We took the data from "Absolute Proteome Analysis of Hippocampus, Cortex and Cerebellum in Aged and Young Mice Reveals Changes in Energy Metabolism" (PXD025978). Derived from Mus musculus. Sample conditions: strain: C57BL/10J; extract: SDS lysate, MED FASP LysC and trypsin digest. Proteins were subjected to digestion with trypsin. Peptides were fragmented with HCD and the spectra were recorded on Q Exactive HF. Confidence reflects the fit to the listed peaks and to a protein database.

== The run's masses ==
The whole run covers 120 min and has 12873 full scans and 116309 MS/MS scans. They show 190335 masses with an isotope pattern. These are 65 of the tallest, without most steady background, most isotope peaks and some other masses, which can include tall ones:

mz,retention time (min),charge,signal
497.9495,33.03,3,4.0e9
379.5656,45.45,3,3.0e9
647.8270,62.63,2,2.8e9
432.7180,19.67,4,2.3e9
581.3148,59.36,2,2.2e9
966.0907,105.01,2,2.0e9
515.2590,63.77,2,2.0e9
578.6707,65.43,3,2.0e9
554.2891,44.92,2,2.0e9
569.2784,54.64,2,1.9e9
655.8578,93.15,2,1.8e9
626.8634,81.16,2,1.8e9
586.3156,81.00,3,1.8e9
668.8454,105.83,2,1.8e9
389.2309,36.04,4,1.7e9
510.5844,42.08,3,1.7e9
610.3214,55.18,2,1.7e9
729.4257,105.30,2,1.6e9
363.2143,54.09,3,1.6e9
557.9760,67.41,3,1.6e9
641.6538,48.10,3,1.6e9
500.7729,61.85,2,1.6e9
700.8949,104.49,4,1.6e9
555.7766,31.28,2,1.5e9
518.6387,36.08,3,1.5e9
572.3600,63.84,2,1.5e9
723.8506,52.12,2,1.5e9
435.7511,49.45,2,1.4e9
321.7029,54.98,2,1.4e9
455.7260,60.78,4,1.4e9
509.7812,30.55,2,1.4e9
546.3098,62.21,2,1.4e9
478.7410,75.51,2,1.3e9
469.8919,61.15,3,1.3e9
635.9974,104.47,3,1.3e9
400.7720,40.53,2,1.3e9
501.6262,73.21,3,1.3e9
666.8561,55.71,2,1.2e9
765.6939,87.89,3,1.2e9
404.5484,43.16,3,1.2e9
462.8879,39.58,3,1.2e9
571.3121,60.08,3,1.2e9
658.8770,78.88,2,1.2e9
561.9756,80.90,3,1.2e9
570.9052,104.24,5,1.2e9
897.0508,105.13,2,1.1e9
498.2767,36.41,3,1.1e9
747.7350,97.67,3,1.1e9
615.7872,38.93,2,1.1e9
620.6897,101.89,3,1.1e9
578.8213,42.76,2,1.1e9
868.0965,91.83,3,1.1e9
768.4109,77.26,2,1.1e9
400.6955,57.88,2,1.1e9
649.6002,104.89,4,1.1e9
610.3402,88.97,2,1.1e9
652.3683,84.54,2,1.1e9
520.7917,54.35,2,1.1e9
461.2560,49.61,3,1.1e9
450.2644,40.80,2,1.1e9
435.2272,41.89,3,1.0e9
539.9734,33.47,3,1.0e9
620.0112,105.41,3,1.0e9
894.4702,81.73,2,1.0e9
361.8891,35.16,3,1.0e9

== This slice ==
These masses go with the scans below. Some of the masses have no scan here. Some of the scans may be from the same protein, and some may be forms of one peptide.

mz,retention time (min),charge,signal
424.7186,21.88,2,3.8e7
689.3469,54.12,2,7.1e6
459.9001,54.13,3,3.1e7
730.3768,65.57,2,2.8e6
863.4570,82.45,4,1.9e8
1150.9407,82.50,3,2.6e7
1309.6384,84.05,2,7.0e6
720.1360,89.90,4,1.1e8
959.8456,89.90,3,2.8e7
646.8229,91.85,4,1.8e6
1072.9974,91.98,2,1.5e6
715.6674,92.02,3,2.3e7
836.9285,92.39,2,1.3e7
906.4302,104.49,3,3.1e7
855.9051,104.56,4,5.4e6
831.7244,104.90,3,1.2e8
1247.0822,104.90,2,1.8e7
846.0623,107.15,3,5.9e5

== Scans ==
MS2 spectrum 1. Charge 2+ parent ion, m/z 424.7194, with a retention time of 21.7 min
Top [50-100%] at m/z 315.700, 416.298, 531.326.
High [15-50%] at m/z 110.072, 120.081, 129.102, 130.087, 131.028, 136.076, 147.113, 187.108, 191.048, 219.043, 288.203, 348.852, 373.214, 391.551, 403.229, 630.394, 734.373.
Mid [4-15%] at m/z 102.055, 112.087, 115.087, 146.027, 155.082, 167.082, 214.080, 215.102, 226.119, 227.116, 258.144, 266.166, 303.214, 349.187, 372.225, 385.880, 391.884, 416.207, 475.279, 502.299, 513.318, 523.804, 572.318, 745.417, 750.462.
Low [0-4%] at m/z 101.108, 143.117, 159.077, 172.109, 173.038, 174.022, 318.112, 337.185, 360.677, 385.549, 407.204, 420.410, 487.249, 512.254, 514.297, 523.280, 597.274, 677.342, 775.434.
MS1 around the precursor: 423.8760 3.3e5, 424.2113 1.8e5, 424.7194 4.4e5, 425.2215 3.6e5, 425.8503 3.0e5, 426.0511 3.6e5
Ions assigned: y(1) +K (147.113); y(2) +R (303.214); y(3) +I (416.298); y(4) +D (531.326); y(4)++ (266.166); y(5) +V (630.394); y(5)++ (315.700); y(6) +D (745.417); y(6)++ (373.214); b(2) +CD (219.043); b(3) +V (318.112); y(1)-H2O (129.102); y(1)-NH3 (130.087); y(4)-H2O (513.318); y(4)-NH3 (514.297); a(2) (191.048); prec-NH3++ (416.207); int(DV-CO) (187.108); int(DV) (215.102); immonium K (101.108); immonium R-NH3 (112.087)
Best candidate: CDVDIRK (confidence 99%)
Protein: Actin, cytoplasmic 2 (Actg1, P63260) (or a close relative)

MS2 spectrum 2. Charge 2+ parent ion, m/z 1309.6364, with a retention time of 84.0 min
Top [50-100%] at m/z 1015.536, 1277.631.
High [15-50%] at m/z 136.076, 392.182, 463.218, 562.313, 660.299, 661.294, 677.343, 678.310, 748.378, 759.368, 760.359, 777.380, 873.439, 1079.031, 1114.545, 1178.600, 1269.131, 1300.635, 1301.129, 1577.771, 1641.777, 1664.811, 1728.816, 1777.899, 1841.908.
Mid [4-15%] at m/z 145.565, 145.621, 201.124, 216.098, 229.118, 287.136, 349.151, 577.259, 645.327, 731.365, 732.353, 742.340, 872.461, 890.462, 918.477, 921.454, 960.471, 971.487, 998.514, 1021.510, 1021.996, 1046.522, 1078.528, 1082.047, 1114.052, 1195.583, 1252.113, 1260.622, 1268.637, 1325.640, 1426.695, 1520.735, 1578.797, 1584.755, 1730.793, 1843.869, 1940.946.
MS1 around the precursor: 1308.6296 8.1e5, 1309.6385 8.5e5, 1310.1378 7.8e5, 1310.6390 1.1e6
Ions assigned: y(4) (562.313); y(5) +D (677.343); y(6) +A (748.378); y(8) +GI (918.477); y(9) +P (1015.536); y(10) +Y (1178.600); y(11) +M(+15.99) (1325.640); y(12) +T (1426.695); y(14) +GT (1584.755); y(15) +G (1641.777); y(16) +S (1728.816); y(17) +L (1841.908); y(17)++ (921.454); y(18) +V (1940.946); y(19)++ +T (1021.510); y(20)++ +N (1078.528); y(21)++ +A (1114.052); y(22)++ +Y (1195.583); y(23)++ +L (1252.113); b(2) +DL (229.118); b(3) +Y (392.182); b(4) +A (463.218); b(5) +N (577.259); b(6) +T (678.310); b(7) +V (777.380); b(8) +L (890.462); y(6)-NH3 (731.365); y(9)-NH3 (998.514); y(15)-CH4SO (1577.771); y(16)-CH4SO (1664.811); y(17)-CH4SO (1777.899); y(20)-CH4SO++ (1046.522); y(21)-CH4SO++ (1082.047); b(6)-H2O (660.299); b(6)-NH3 (661.294); b(7)-H2O (759.368); b(7)-NH3 (760.359); b(8)-H2O (872.461); b(8)-NH3 (873.439); b(9)-NH3 (960.471); a(2) (201.124); prec-CH4SO++ (1277.631); prec-H2O++ (1300.635); prec-NH3++ (1301.129); int(NT) (216.098); int(ANT) (287.136); int(YAN) (349.151); immonium Y (136.076); y(20)++ iso1 (1079.031); y(21)++ iso1 (1114.545)
Best candidate: DLYANTVLSGGTTM(+15.99)YPGIADRMQK (confidence 50%); or DLYANTVLSGGTTM(+15.99)YPGLADRMQK (confidence 50%)
Protein: Actin, cytoplasmic 2 (Actg1, P63260) (or a close relative)

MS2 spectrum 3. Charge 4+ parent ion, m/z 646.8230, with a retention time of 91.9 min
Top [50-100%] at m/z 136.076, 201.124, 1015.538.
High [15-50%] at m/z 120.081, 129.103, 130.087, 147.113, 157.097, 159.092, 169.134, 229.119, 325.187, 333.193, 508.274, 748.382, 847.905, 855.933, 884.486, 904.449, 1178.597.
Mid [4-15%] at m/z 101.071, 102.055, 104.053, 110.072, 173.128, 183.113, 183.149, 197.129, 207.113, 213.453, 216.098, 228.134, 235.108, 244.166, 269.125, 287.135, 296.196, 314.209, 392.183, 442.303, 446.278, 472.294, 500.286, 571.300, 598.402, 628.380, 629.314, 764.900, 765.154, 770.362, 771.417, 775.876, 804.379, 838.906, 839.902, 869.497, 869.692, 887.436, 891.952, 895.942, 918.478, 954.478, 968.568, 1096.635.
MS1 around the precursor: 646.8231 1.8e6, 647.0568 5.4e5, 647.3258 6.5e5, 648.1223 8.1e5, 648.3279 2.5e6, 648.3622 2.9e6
Ions assigned: y(1) +K (147.113); y(6) (748.382); y(8) +GI (918.478); y(9) +P (1015.538); y(9)++ (508.274); y(10) +Y (1178.597); y(14)++ (775.876); y(15)++ +G (804.379); y(16)++ +S (847.905); y(17)++ +L (904.449); b(2) +DL (229.119); b(3) +Y (392.183); y(1)-H2O (129.103); y(1)-NH3 (130.087); y(16)-H2O++ (838.906); y(17)-NH3++ (895.942); a(2) (201.124); int(YA-CO) (207.113); int(NT) (216.098); int(YA) (235.108); int(ANT-H2O) (269.125); int(ANT) (287.135); int(TVL-H2O) (296.196); int(TVL) (314.209); immonium Q (101.071); immonium M (104.053); immonium Y (136.076)
Best candidate: DLYANTVLSGGT(-18.01)TMYPGIADRMQK (confidence 15%); or DLYANTVLSGGT(-18.01)TMYPGLADRMQK (confidence 15%); or DLYANTVLSGGTT(-18.01)MYPGIADRMQK (confidence 15%)
Protein: Actin, cytoplasmic 2 (Actg1, P63260) (or a close relative), if the peptide is right

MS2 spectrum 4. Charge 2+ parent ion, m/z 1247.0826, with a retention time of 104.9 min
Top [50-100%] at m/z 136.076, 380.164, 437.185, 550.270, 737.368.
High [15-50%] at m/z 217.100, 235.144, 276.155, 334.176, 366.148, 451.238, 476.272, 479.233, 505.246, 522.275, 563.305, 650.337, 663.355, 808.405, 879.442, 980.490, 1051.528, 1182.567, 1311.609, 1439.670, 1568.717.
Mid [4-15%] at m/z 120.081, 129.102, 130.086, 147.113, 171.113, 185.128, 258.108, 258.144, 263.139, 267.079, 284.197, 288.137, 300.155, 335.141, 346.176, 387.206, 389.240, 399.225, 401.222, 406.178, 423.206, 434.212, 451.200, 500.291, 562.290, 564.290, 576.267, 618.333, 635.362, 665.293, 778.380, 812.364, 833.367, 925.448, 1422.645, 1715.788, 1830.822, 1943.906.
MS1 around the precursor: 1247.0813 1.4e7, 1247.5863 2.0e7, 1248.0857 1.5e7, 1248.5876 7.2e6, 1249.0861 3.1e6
Ions assigned: y(1) +K (147.113); y(2) +E (276.155); y(3) +L (389.240); y(4) +S (476.272); y(5) +S (563.305); y(6) +S (650.337); y(7) +S (737.368); y(8) +A (808.405); y(9) +A (879.442); y(10) +T (980.490); y(11) +A (1051.528); y(14) +QEM (1439.670); y(15) +E (1568.717); y(16) +F (1715.788); y(17) +D (1830.822); y(18) +L (1943.906); b(2) +LC (217.100); b(3) +Y (380.164); b(4) +V (479.233); b(5) +A (550.270); b(6) +L (663.355); b(7) +D (778.380); b(8) +F (925.448); y(1)-H2O (129.102); y(1)-NH3 (130.086); y(2)-H2O (258.144); y(14)-NH3 (1422.645); a(4) (451.238); a(5) (522.275); a(6) (635.362); int(VA) (171.113); int(AL) (185.128); int(YV-CO) (235.144); int(EQ) (258.108); int(YV) (263.139); int(CY) (267.079); int(VAL) (284.197); int(ALD) (300.155); int(YVA) (334.176); int(CYV) (366.148); int(VALD) (399.225); int(CYVA) (437.185); immonium F (120.081); immonium Y (136.076)
Best candidate: LCYVALDFEQEMATAASSSSLEK (confidence 99%)
Protein: Actin, cytoplasmic 2 (Actg1, P63260) (or a close relative)

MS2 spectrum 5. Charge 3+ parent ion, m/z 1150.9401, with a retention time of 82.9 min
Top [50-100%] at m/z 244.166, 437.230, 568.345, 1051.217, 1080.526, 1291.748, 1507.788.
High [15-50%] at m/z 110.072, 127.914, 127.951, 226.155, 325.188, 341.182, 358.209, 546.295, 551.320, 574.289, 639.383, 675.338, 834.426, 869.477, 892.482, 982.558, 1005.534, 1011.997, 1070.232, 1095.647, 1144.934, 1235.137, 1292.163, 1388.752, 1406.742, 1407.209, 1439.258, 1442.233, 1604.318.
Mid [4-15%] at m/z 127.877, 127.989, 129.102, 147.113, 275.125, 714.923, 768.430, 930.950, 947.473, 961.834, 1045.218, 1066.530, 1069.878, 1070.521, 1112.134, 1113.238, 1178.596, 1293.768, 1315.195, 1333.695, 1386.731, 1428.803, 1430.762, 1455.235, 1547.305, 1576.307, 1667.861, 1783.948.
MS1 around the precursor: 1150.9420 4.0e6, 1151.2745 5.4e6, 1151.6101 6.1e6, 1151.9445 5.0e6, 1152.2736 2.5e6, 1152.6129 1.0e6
Ions assigned: y(1) +K (147.113); y(2) +P (244.166); y(3) +N (358.209); y(5) +PL (568.345); y(6) +A (639.383); y(7) +E (768.430); y(8) +T (869.477); y(9) +L (982.558); y(10) +L (1095.647); y(12) +PV (1291.748); y(13) +H (1428.803); y(13)++ (714.923); y(16) +PEE (1783.948); y(16)++ (892.482); y(20)++ (1112.134); y(23)++ +YNE (1315.195); y(24)++ +F (1388.752); y(25)++ +T (1439.258); y(26)++ +H (1507.788); y(26)+++ (1005.534); y(27)++ +H (1576.307); y(27)+++ (1051.217); y(28)+++ +W (1113.238); b(3) +IWH (437.230); b(4) +H (574.289); b(5) +T (675.338); b(13) (1667.861); b(13)++ (834.426); b(15)++ +PE (947.473); b(16)++ +E (1011.997); b(17)++ +H (1080.526); b(19)++ +PV (1178.596); b(20)++ +L (1235.137); b(24)++ (1442.233); b(26)++ +PL (1547.305); b(27)++ +N (1604.318); y(1)-H2O (129.102); y(2)-H2O (226.155); y(3)-NH3 (341.182); y(5)-NH3 (551.320); y(25)-NH3++ (1430.762); b(22)-NH3++ (1333.695); a(4) (546.295); prec-H2O+++ (1144.934); int(HH) (275.125); int(PLN) (325.188); immonium H (110.072)
Best candidate: IWHHTFYNELRVAPEEHPVLLTEAPLNPK (confidence 99%)
Protein: Actin, cytoplasmic 2 (Actg1, P63260) (or a close relative)

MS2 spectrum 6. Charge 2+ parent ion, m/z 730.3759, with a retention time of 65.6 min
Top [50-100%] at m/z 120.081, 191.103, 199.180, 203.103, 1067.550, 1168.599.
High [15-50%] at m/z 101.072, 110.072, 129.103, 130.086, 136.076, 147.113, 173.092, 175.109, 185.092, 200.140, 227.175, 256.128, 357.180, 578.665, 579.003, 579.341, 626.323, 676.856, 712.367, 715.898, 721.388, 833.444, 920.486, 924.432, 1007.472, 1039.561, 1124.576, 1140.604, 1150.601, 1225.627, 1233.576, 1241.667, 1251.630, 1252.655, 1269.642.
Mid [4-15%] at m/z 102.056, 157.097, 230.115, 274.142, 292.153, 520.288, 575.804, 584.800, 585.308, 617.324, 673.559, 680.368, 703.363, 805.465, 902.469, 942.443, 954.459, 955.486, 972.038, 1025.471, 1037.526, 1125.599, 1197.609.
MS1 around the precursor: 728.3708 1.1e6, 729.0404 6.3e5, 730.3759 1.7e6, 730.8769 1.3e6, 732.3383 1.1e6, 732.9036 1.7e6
Ions assigned: y(2) +TA (191.103); y(3) +T (292.153); y(11) (1233.576); b(2) +IL (227.175); b(7) (833.444); b(8) +S (920.486); b(9) +F (1067.550); b(10) +T (1168.599); b(10)++ (584.800); b(11) +T (1269.642); y(2)-H2O (173.092); y(3)-H2O (274.142); b(8)-H2O (902.469); b(10)-H2O (1150.601); b(10)-H2O++ (575.804); b(11)-H2O (1251.630); b(11)-H2O++ (626.323); b(12)-H2O++ (676.856); a(2) (199.180); a(9) (1039.561); a(10) (1140.604); int(TT-CO) (175.109); int(TT-H2O) (185.092); int(TT) (203.103); immonium E (102.056); immonium F (120.081); immonium Y (136.076)
Best candidate: ILTERGYSFTTTA (confidence 99%)
Protein: Actin, cytoplasmic 2 (Actg1, P63260) (or a close relative)

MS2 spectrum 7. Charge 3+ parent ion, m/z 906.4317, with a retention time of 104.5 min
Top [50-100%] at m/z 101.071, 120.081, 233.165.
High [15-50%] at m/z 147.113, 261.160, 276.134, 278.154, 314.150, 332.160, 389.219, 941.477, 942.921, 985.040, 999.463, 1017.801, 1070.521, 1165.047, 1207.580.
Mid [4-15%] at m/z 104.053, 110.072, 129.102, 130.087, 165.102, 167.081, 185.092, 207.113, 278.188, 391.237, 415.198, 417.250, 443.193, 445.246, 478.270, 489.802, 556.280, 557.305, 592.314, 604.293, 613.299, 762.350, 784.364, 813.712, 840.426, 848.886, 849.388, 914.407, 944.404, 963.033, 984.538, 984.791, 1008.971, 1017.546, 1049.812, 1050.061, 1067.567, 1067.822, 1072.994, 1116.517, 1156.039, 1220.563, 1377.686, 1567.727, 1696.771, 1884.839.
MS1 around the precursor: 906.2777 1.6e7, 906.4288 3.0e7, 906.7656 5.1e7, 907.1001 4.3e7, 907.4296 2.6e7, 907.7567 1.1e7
Ions assigned: y(1) +K (147.113); y(2) +M (278.154); y(3) +I (391.237); y(4) +S (478.270); y(5) +N (592.314); y(7) +TF (840.426); y(8) +T (941.477); y(9) +E (1070.521); y(10) +H (1207.580); y(10)++ (604.293); y(12) +GI (1377.686); y(14) +SC (1567.727); y(14)++ (784.364); y(15) +E (1696.771); y(15)++ (848.886); y(16)++ +M (914.407); y(17) +G (1884.839); y(17)++ (942.921); y(18)++ +L (999.463); y(19)++ +F (1072.994); y(20)++ +S (1116.517); y(21)++ +P (1165.047); b(2) +LF (261.160); b(3) +Q (389.219); b(22)++ (1220.563); y(1)-H2O (129.102); y(1)-NH3 (130.087); y(21)-H2O++ (1156.039); b(5)-NH3 (556.280); a(2) (233.165); int(PS-H2O) (167.081); int(PS) (185.092); int(FQ) (276.134); int(PSF-H2O) (314.150); int(PSF) (332.160); int(PSFL) (445.246); immonium Q (101.071); immonium M (104.053); immonium H (110.072); immonium F (120.081); y(15)++ iso1 (849.388)
Best candidate: LFQPSFLGMESCGIHETTFNSIMK (confidence 99%)
Protein: Actin, cytoplasmic 2 (Actg1, P63260) (or a close relative)

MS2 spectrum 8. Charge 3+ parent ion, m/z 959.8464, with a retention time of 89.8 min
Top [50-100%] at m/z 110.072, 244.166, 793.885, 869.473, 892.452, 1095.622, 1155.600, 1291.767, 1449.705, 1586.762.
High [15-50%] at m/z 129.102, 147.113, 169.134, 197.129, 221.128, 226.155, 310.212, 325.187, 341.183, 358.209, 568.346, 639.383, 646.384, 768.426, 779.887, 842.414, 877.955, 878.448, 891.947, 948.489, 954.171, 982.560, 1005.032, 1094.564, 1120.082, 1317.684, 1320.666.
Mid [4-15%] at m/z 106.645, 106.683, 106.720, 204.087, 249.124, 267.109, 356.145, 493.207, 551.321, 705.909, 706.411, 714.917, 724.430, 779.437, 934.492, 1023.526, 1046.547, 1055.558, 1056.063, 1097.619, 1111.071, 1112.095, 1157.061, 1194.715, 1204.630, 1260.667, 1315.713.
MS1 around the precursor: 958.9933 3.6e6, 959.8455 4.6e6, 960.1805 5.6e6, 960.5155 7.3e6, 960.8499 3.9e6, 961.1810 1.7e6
Relative to scan 5, the neutral mass is about 573.28 Da lighter. Shared peaks include scan 5's y(3), y(5), y(6), y(7), y(8), y(9), y(12) and y(13)++. Shifted by that mass, divided by the ion's charge: that scan's b(13) to 1094.564 (b(9) here), b(17)++ to 793.885 (b(13)++ here), b(19)++ to 891.947 (b(15)++ here), b(20)++ to 948.489 (b(16)++ here), b(24)++ to 1155.600 (b(20)++ here).
Ions assigned: y(1) +K (147.113); y(2) +P (244.166); y(3) +N (358.209); y(5) +PL (568.346); y(6) +A (639.383); y(7) +E (768.426); y(8) +T (869.473); y(9) +L (982.560); y(11) +VL (1194.715); y(12) +P (1291.767); y(12)++ (646.384); y(13)++ +H (714.917); y(14)++ +E (779.437); b(2) +TF (249.124); b(8) (1023.526); b(9) +A (1094.564); b(11) +PE (1320.666); b(12) +E (1449.705); b(13) +H (1586.762); b(13)++ (793.885); b(14)++ +P (842.414); b(15)++ +V (891.947); b(16)++ +L (948.489); b(17)++ +L (1005.032); b(18)++ +T (1055.558); b(19)++ +E (1120.082); b(20)++ +A (1155.600); b(22)++ +PL (1260.667); b(23)++ +N (1317.684); y(1)-H2O (129.102); y(2)-H2O (226.155); y(3)-NH3 (341.183); y(5)-NH3 (551.321); y(13)-H2O++ (705.909); b(18)-H2O++ (1046.547); b(19)-H2O++ (1111.071); a(2) (221.128); prec-NH3+++ (954.171); int(PV-CO) (169.134); int(PV) (197.129); int(EH) (267.109); int(PVL) (310.212); int(PLN) (325.187); int(PEE) (356.145); int(PEEH) (493.207); immonium H (110.072); y(13)-H2O++ iso1 (706.411); b(15)++ iso1 (892.452); b(18)++ iso1 (1056.063)
Best candidate: TFYNELRVAPEEHPVLLTEAPLNPK (confidence 99%)
Protein: Actin, cytoplasmic 2 (Actg1, P63260) (or a close relative)

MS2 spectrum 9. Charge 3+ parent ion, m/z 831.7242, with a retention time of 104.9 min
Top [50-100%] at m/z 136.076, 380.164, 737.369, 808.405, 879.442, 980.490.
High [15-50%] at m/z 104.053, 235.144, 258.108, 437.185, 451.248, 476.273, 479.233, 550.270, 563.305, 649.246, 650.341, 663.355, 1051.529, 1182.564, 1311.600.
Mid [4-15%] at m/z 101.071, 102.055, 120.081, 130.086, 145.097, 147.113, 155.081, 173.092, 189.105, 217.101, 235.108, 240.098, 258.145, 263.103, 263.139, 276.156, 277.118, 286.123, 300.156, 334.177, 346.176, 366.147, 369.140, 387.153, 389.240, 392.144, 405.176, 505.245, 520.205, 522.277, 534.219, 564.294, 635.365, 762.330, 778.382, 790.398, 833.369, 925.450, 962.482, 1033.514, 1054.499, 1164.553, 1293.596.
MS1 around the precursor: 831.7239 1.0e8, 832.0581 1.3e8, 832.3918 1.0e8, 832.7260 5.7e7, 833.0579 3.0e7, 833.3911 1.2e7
Same neutral mass as scan 4, in a different charge state and at about the same time. The peaks in common include that scan's y(4), y(5), y(6), y(7), y(8), y(9), y(10) and y(11).
Ions assigned: y(1) +K (147.113); y(2) +E (276.156); y(3) +L (389.240); y(4) +S (476.273); y(5) +S (563.305); y(6) +S (650.341); y(7) +S (737.369); y(8) +A (808.405); y(9) +A (879.442); y(10) +T (980.490); y(11) +A (1051.529); b(2) +LC (217.101); b(3) +Y (380.164); b(4) +V (479.233); b(5) +A (550.270); b(6) +L (663.355); b(7) +D (778.382); b(8) +F (925.450); b(9) +E (1054.499); b(11) +QE (1311.600); y(1)-NH3 (130.086); y(2)-H2O (258.145); y(8)-H2O (790.398); y(10)-H2O (962.482); y(11)-H2O (1033.514); b(11)-H2O (1293.596); a(2) (189.105); a(5) (522.277); int(AT-CO) (145.097); int(AT-H2O) (155.081); int(AT) (173.092); int(DF-CO) (235.108); int(YV-CO) (235.144); int(EQ-H2O) (240.098); int(EQ) (258.108); int(DF) (263.103); int(YV) (263.139); int(FE) (277.118); int(ALD) (300.156); int(YVA) (334.177); int(CYV) (366.147); int(EQE-H2O) (369.140); int(EQE) (387.153); int(DFE) (392.144); int(FEQ) (405.176); int(CYVA) (437.185); int(DFEQ) (520.205); int(FEQE) (534.219); immonium Q (101.071); immonium E (102.055); immonium M (104.053); immonium F (120.081); immonium Y (136.076)
Best candidate: LCYVALDFEQEMATAASSSSLEK (confidence 99%)
Protein: Actin, cytoplasmic 2 (Actg1, P63260) (or a close relative)

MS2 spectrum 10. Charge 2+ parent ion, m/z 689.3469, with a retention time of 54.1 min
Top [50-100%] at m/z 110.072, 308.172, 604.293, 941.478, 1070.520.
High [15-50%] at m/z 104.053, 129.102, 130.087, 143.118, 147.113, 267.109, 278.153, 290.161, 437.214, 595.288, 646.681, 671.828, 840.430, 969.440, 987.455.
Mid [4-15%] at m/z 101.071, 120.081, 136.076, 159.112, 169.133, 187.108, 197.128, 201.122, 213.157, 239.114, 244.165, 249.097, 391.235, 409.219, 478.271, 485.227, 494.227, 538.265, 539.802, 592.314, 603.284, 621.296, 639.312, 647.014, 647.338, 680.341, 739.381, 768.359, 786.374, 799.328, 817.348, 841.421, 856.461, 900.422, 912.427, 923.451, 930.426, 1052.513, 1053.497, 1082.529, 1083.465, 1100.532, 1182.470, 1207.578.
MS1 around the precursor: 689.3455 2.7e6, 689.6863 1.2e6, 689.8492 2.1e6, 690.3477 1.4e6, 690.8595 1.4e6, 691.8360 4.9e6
Compared with scan 7, the neutral mass is about 1339.59 Da lighter. Recurring here: that scan's y(3), y(4), y(5), y(7), y(8), y(9), y(10) and y(10)++.
Ions assigned: y(1) +K (147.113); y(2) +M (278.153); y(3) +I (391.235); y(4) +S (478.271); y(5) +N (592.314); y(6) +F (739.381); y(7) +T (840.430); y(8) +T (941.478); y(9) +E (1070.520); y(10) +H (1207.578); y(10)++ (604.293); b(3) +GIH (308.172); b(4) +E (437.214); b(5) +T (538.265); b(6) +T (639.312); b(7) +F (786.374); b(8) +N (900.422); b(9) +S (987.455); b(9)++ (494.227); b(10) +I (1100.532); y(1)-H2O (129.102); y(1)-NH3 (130.087); y(9)-H2O (1052.513); y(9)-NH3 (1053.497); y(10)-H2O++ (595.288); b(3)-H2O (290.161); b(6)-H2O (621.296); b(9)-H2O (969.440); b(9)-H2O++ (485.227); b(10)-H2O (1082.529); a(2) (143.118); a(4) (409.219); prec-H2O++ (680.341); int(SI) (201.122); int(HE-CO) (239.114); int(HE-H2O) (249.097); int(HE) (267.109); immonium M (104.053); immonium H (110.072); immonium F (120.081)
Best candidate: GIHETTFNSIMK (confidence 99%)
Protein: Actin, cytoplasmic 2 (Actg1, P63260) (or a close relative)

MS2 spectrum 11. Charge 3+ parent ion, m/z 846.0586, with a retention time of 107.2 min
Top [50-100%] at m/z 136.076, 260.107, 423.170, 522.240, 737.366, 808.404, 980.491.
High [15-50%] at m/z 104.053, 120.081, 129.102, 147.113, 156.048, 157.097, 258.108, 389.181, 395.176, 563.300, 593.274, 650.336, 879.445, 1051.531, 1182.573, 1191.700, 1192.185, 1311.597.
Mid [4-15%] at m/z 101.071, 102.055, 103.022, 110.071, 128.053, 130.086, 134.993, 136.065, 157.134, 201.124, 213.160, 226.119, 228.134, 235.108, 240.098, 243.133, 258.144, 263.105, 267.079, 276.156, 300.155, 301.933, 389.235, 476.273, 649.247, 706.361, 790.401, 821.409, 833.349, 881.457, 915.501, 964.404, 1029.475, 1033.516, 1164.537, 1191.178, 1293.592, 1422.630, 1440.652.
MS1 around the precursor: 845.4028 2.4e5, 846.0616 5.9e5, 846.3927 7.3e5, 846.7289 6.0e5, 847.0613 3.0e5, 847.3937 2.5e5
Compared with scan 9, this peptide measures about 43.00 Da heavier. Recurring here: scan 9's y(4), y(5), y(6), y(7), y(8), y(9), y(10) and y(11). Shifted by that mass: that scan's b(2) to 260.107, b(3) to 423.170, b(4) to 522.240, b(5) to 593.274, b(6) to 706.361.
Ions assigned: y(1) +K (147.113); y(2) +E (276.156); y(3) +L (389.235); y(4) +S (476.273); y(5) +S (563.300); y(6) +S (650.336); y(7) +S (737.366); y(8) +A (808.404); y(9) +A (879.445); y(10) +T (980.491); y(11) +A (1051.531); y(12) +M (1182.573); y(13) +E (1311.597); b(1) +(+43.01)-L (157.097); b(2) +C (260.107); b(3) +Y (423.170); b(4) +V (522.240); b(5) +A (593.274); b(6) +L (706.361); y(1)-NH3 (130.086); y(2)-H2O (258.144); y(8)-H2O (790.401); y(11)-H2O (1033.516); y(13)-H2O (1293.592); y(14)-NH3 (1422.630); a(1) (129.102); a(3) (395.176); int(SL) (201.124); int(DF-CO) (235.108); int(EQ-H2O) (240.098); int(LE) (243.133); int(EQ) (258.108); int(DF) (263.105); int(CY) (267.079); int(ALD) (300.155); immonium Q (101.071); immonium E (102.055); immonium M (104.053); immonium F (120.081); immonium Y (136.076)
Best candidate: (+43.01)-LCYVALDFEQEMATAASSSSLEK (confidence 90%)
Protein: Actin, cytoplasmic 2 (Actg1, P63260) (or a close relative)

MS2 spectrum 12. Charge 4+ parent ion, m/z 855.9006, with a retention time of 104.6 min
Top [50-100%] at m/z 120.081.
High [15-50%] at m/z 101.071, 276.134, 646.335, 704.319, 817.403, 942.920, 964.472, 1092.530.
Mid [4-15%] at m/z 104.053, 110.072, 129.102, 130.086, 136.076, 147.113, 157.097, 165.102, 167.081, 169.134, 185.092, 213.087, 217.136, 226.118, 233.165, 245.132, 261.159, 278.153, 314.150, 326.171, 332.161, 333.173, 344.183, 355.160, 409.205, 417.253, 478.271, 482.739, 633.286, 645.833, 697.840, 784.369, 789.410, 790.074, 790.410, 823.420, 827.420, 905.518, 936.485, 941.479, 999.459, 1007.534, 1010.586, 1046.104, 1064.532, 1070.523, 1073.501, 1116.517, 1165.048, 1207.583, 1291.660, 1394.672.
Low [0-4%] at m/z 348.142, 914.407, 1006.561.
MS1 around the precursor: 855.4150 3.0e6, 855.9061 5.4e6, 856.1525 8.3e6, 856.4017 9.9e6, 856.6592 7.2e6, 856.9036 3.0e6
Against scan 7, the neutral mass is about 703.30 Da heavier. Shared peaks include scan 7's y(9), y(10), y(14)++, y(16)++, y(17)++, y(18)++, y(20)++ and y(21)++. Moved by the same mass: that scan's b(2) to 964.472 (b(8) here), b(3) to 1092.530 (b(9) here).
Ions assigned: y(1) +K (147.113); y(2) +M (278.153); y(4) +SI (478.271); y(8) (941.479); y(9) +E (1070.523); y(10) +H (1207.583); y(14)++ (784.369); y(16)++ +ME (914.407); y(17)++ +G (942.920); y(18)++ +L (999.459); y(20)++ +SF (1116.517); y(21)++ +P (1165.048); y(25)++ (1394.672); b(5) (633.286); b(6) +A (704.319); b(7) +L (817.403); b(7)++ (409.205); b(8) +F (964.472); b(8)++ (482.739); b(9) +Q (1092.530); y(1)-H2O (129.102); y(1)-NH3 (130.086); a(7) (789.410); a(9) (1064.532); int(PS-CO) (157.097); int(PS-H2O) (167.081); int(PS) (185.092); int(IM-CO) (217.136); int(QP) (226.118); int(LF-CO) (233.165); int(IM) (245.132); int(LF) (261.159); int(FQ) (276.134); int(PSF-H2O) (314.150); int(PSF) (332.161); immonium Q (101.071); immonium M (104.053); immonium H (110.072); immonium F (120.081)
Best candidate: FRCPEALFQPSFLGMESCGIHETTFNSIMK (confidence 99%)
Protein: Actin, cytoplasmic 2 (Actg1, P63260) (or a close relative)

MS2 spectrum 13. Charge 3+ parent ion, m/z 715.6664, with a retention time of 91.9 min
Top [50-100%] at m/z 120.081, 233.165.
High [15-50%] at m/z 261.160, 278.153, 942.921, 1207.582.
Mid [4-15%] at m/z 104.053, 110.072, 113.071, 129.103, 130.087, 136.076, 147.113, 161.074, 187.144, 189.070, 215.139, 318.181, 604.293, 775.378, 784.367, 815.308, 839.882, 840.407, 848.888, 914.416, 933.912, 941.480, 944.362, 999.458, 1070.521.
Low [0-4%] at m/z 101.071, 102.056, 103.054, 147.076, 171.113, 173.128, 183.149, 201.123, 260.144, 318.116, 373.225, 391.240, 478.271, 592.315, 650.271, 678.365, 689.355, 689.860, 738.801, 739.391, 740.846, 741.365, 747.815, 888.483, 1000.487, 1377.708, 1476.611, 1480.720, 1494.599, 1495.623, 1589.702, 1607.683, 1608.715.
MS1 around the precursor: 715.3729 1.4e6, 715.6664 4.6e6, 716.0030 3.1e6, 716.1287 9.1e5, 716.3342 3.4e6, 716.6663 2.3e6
Relative to scan 7, this peptide measures about 572.30 Da lighter. Shared peaks include scan 7's y(9), y(10), y(10)++, y(14)++, y(15)++, y(16)++, y(17)++ and y(18)++.
Ions assigned: y(1) +K (147.113); y(2) +M (278.153); y(3) +I (391.240); y(4) +S (478.271); y(5) +N (592.315); y(6) +F (739.391); y(8) +TT (941.480); y(9) +E (1070.521); y(10) +H (1207.582); y(10)++ (604.293); y(12)++ +GI (689.355); y(13)++ +C (740.846); y(14)++ +S (784.367); y(15)++ +E (848.888); y(16)++ +M (914.416); y(17)++ +G (942.921); y(18)++ +L (999.458); b(2) +FL (261.160); b(3) +G (318.181); y(1)-H2O (129.103); y(1)-NH3 (130.087); y(2)-H2O (260.144); y(3)-H2O (373.225); y(15)-H2O++ (839.882); y(17)-H2O++ (933.912); a(2) (233.165); int(GM-CO) (161.074); int(LG) (171.113); int(SI-CO) (173.128); int(GM) (189.070); int(SI) (201.123); immonium E (102.056); immonium M (104.053); immonium H (110.072); immonium F (120.081); y(12)++ iso1 (689.860)
Best candidate: FLGMESCGIHETTFNSIMK (confidence 99%)
Protein: Actin, cytoplasmic 2 (Actg1, P63260) (or a close relative)

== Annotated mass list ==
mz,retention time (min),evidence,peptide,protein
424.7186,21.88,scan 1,CDVDIRK,Actg1 (or a close relative)
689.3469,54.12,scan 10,GIHETTFNSIMK,Actg1 (or a close relative)
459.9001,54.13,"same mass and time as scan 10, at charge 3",GIHETTFNSIMK,Actg1 (or a close relative)
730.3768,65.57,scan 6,ILTERGYSFTTTA,Actg1 (or a close relative)
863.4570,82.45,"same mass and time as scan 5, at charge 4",IWHHTFYNELRVAPEEHPVLLTEAPLNPK,Actg1 (or a close relative)
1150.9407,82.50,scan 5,IWHHTFYNELRVAPEEHPVLLTEAPLNPK,Actg1 (or a close relative)
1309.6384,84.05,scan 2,DLYANTVLSGGTTM(+15.99)YPGIADRMQK (I or L uncertain),Actg1 (or a close relative)
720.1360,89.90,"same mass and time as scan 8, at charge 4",TFYNELRVAPEEHPVLLTEAPLNPK,Actg1 (or a close relative)
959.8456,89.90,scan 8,TFYNELRVAPEEHPVLLTEAPLNPK,Actg1 (or a close relative)
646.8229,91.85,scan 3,DLYANTVLSGGT(-18.01)TMYPGIADRMQK (only a guess),"Actg1 (or a close relative), if the peptide is right"
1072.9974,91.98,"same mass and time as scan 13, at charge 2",FLGMESCGIHETTFNSIMK,Actg1 (or a close relative)
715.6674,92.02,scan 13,FLGMESCGIHETTFNSIMK,Actg1 (or a close relative)
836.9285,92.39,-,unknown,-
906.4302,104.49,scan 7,LFQPSFLGMESCGIHETTFNSIMK,Actg1 (or a close relative)
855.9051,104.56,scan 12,FRCPEALFQPSFLGMESCGIHETTFNSIMK,Actg1 (or a close relative)
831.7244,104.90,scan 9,LCYVALDFEQEMATAASSSSLEK,Actg1 (or a close relative)
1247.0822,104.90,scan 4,LCYVALDFEQEMATAASSSSLEK,Actg1 (or a close relative)
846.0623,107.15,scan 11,(+43.01)-LCYVALDFEQEMATAASSSSLEK,Actg1 (or a close relative)

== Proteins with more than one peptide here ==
- Scans 1, 2, 4, 5, 6, 7, 8, 9, 10, 11, 12 and 13: 10 peptides of Actin, cytoplasmic 2 (Actg1, P63260). These scans cover residues 85-113, 192-204, 216-238 and 255-315 of its 375 residues. Each could also come from a close relative. Scan 3 may belong here too.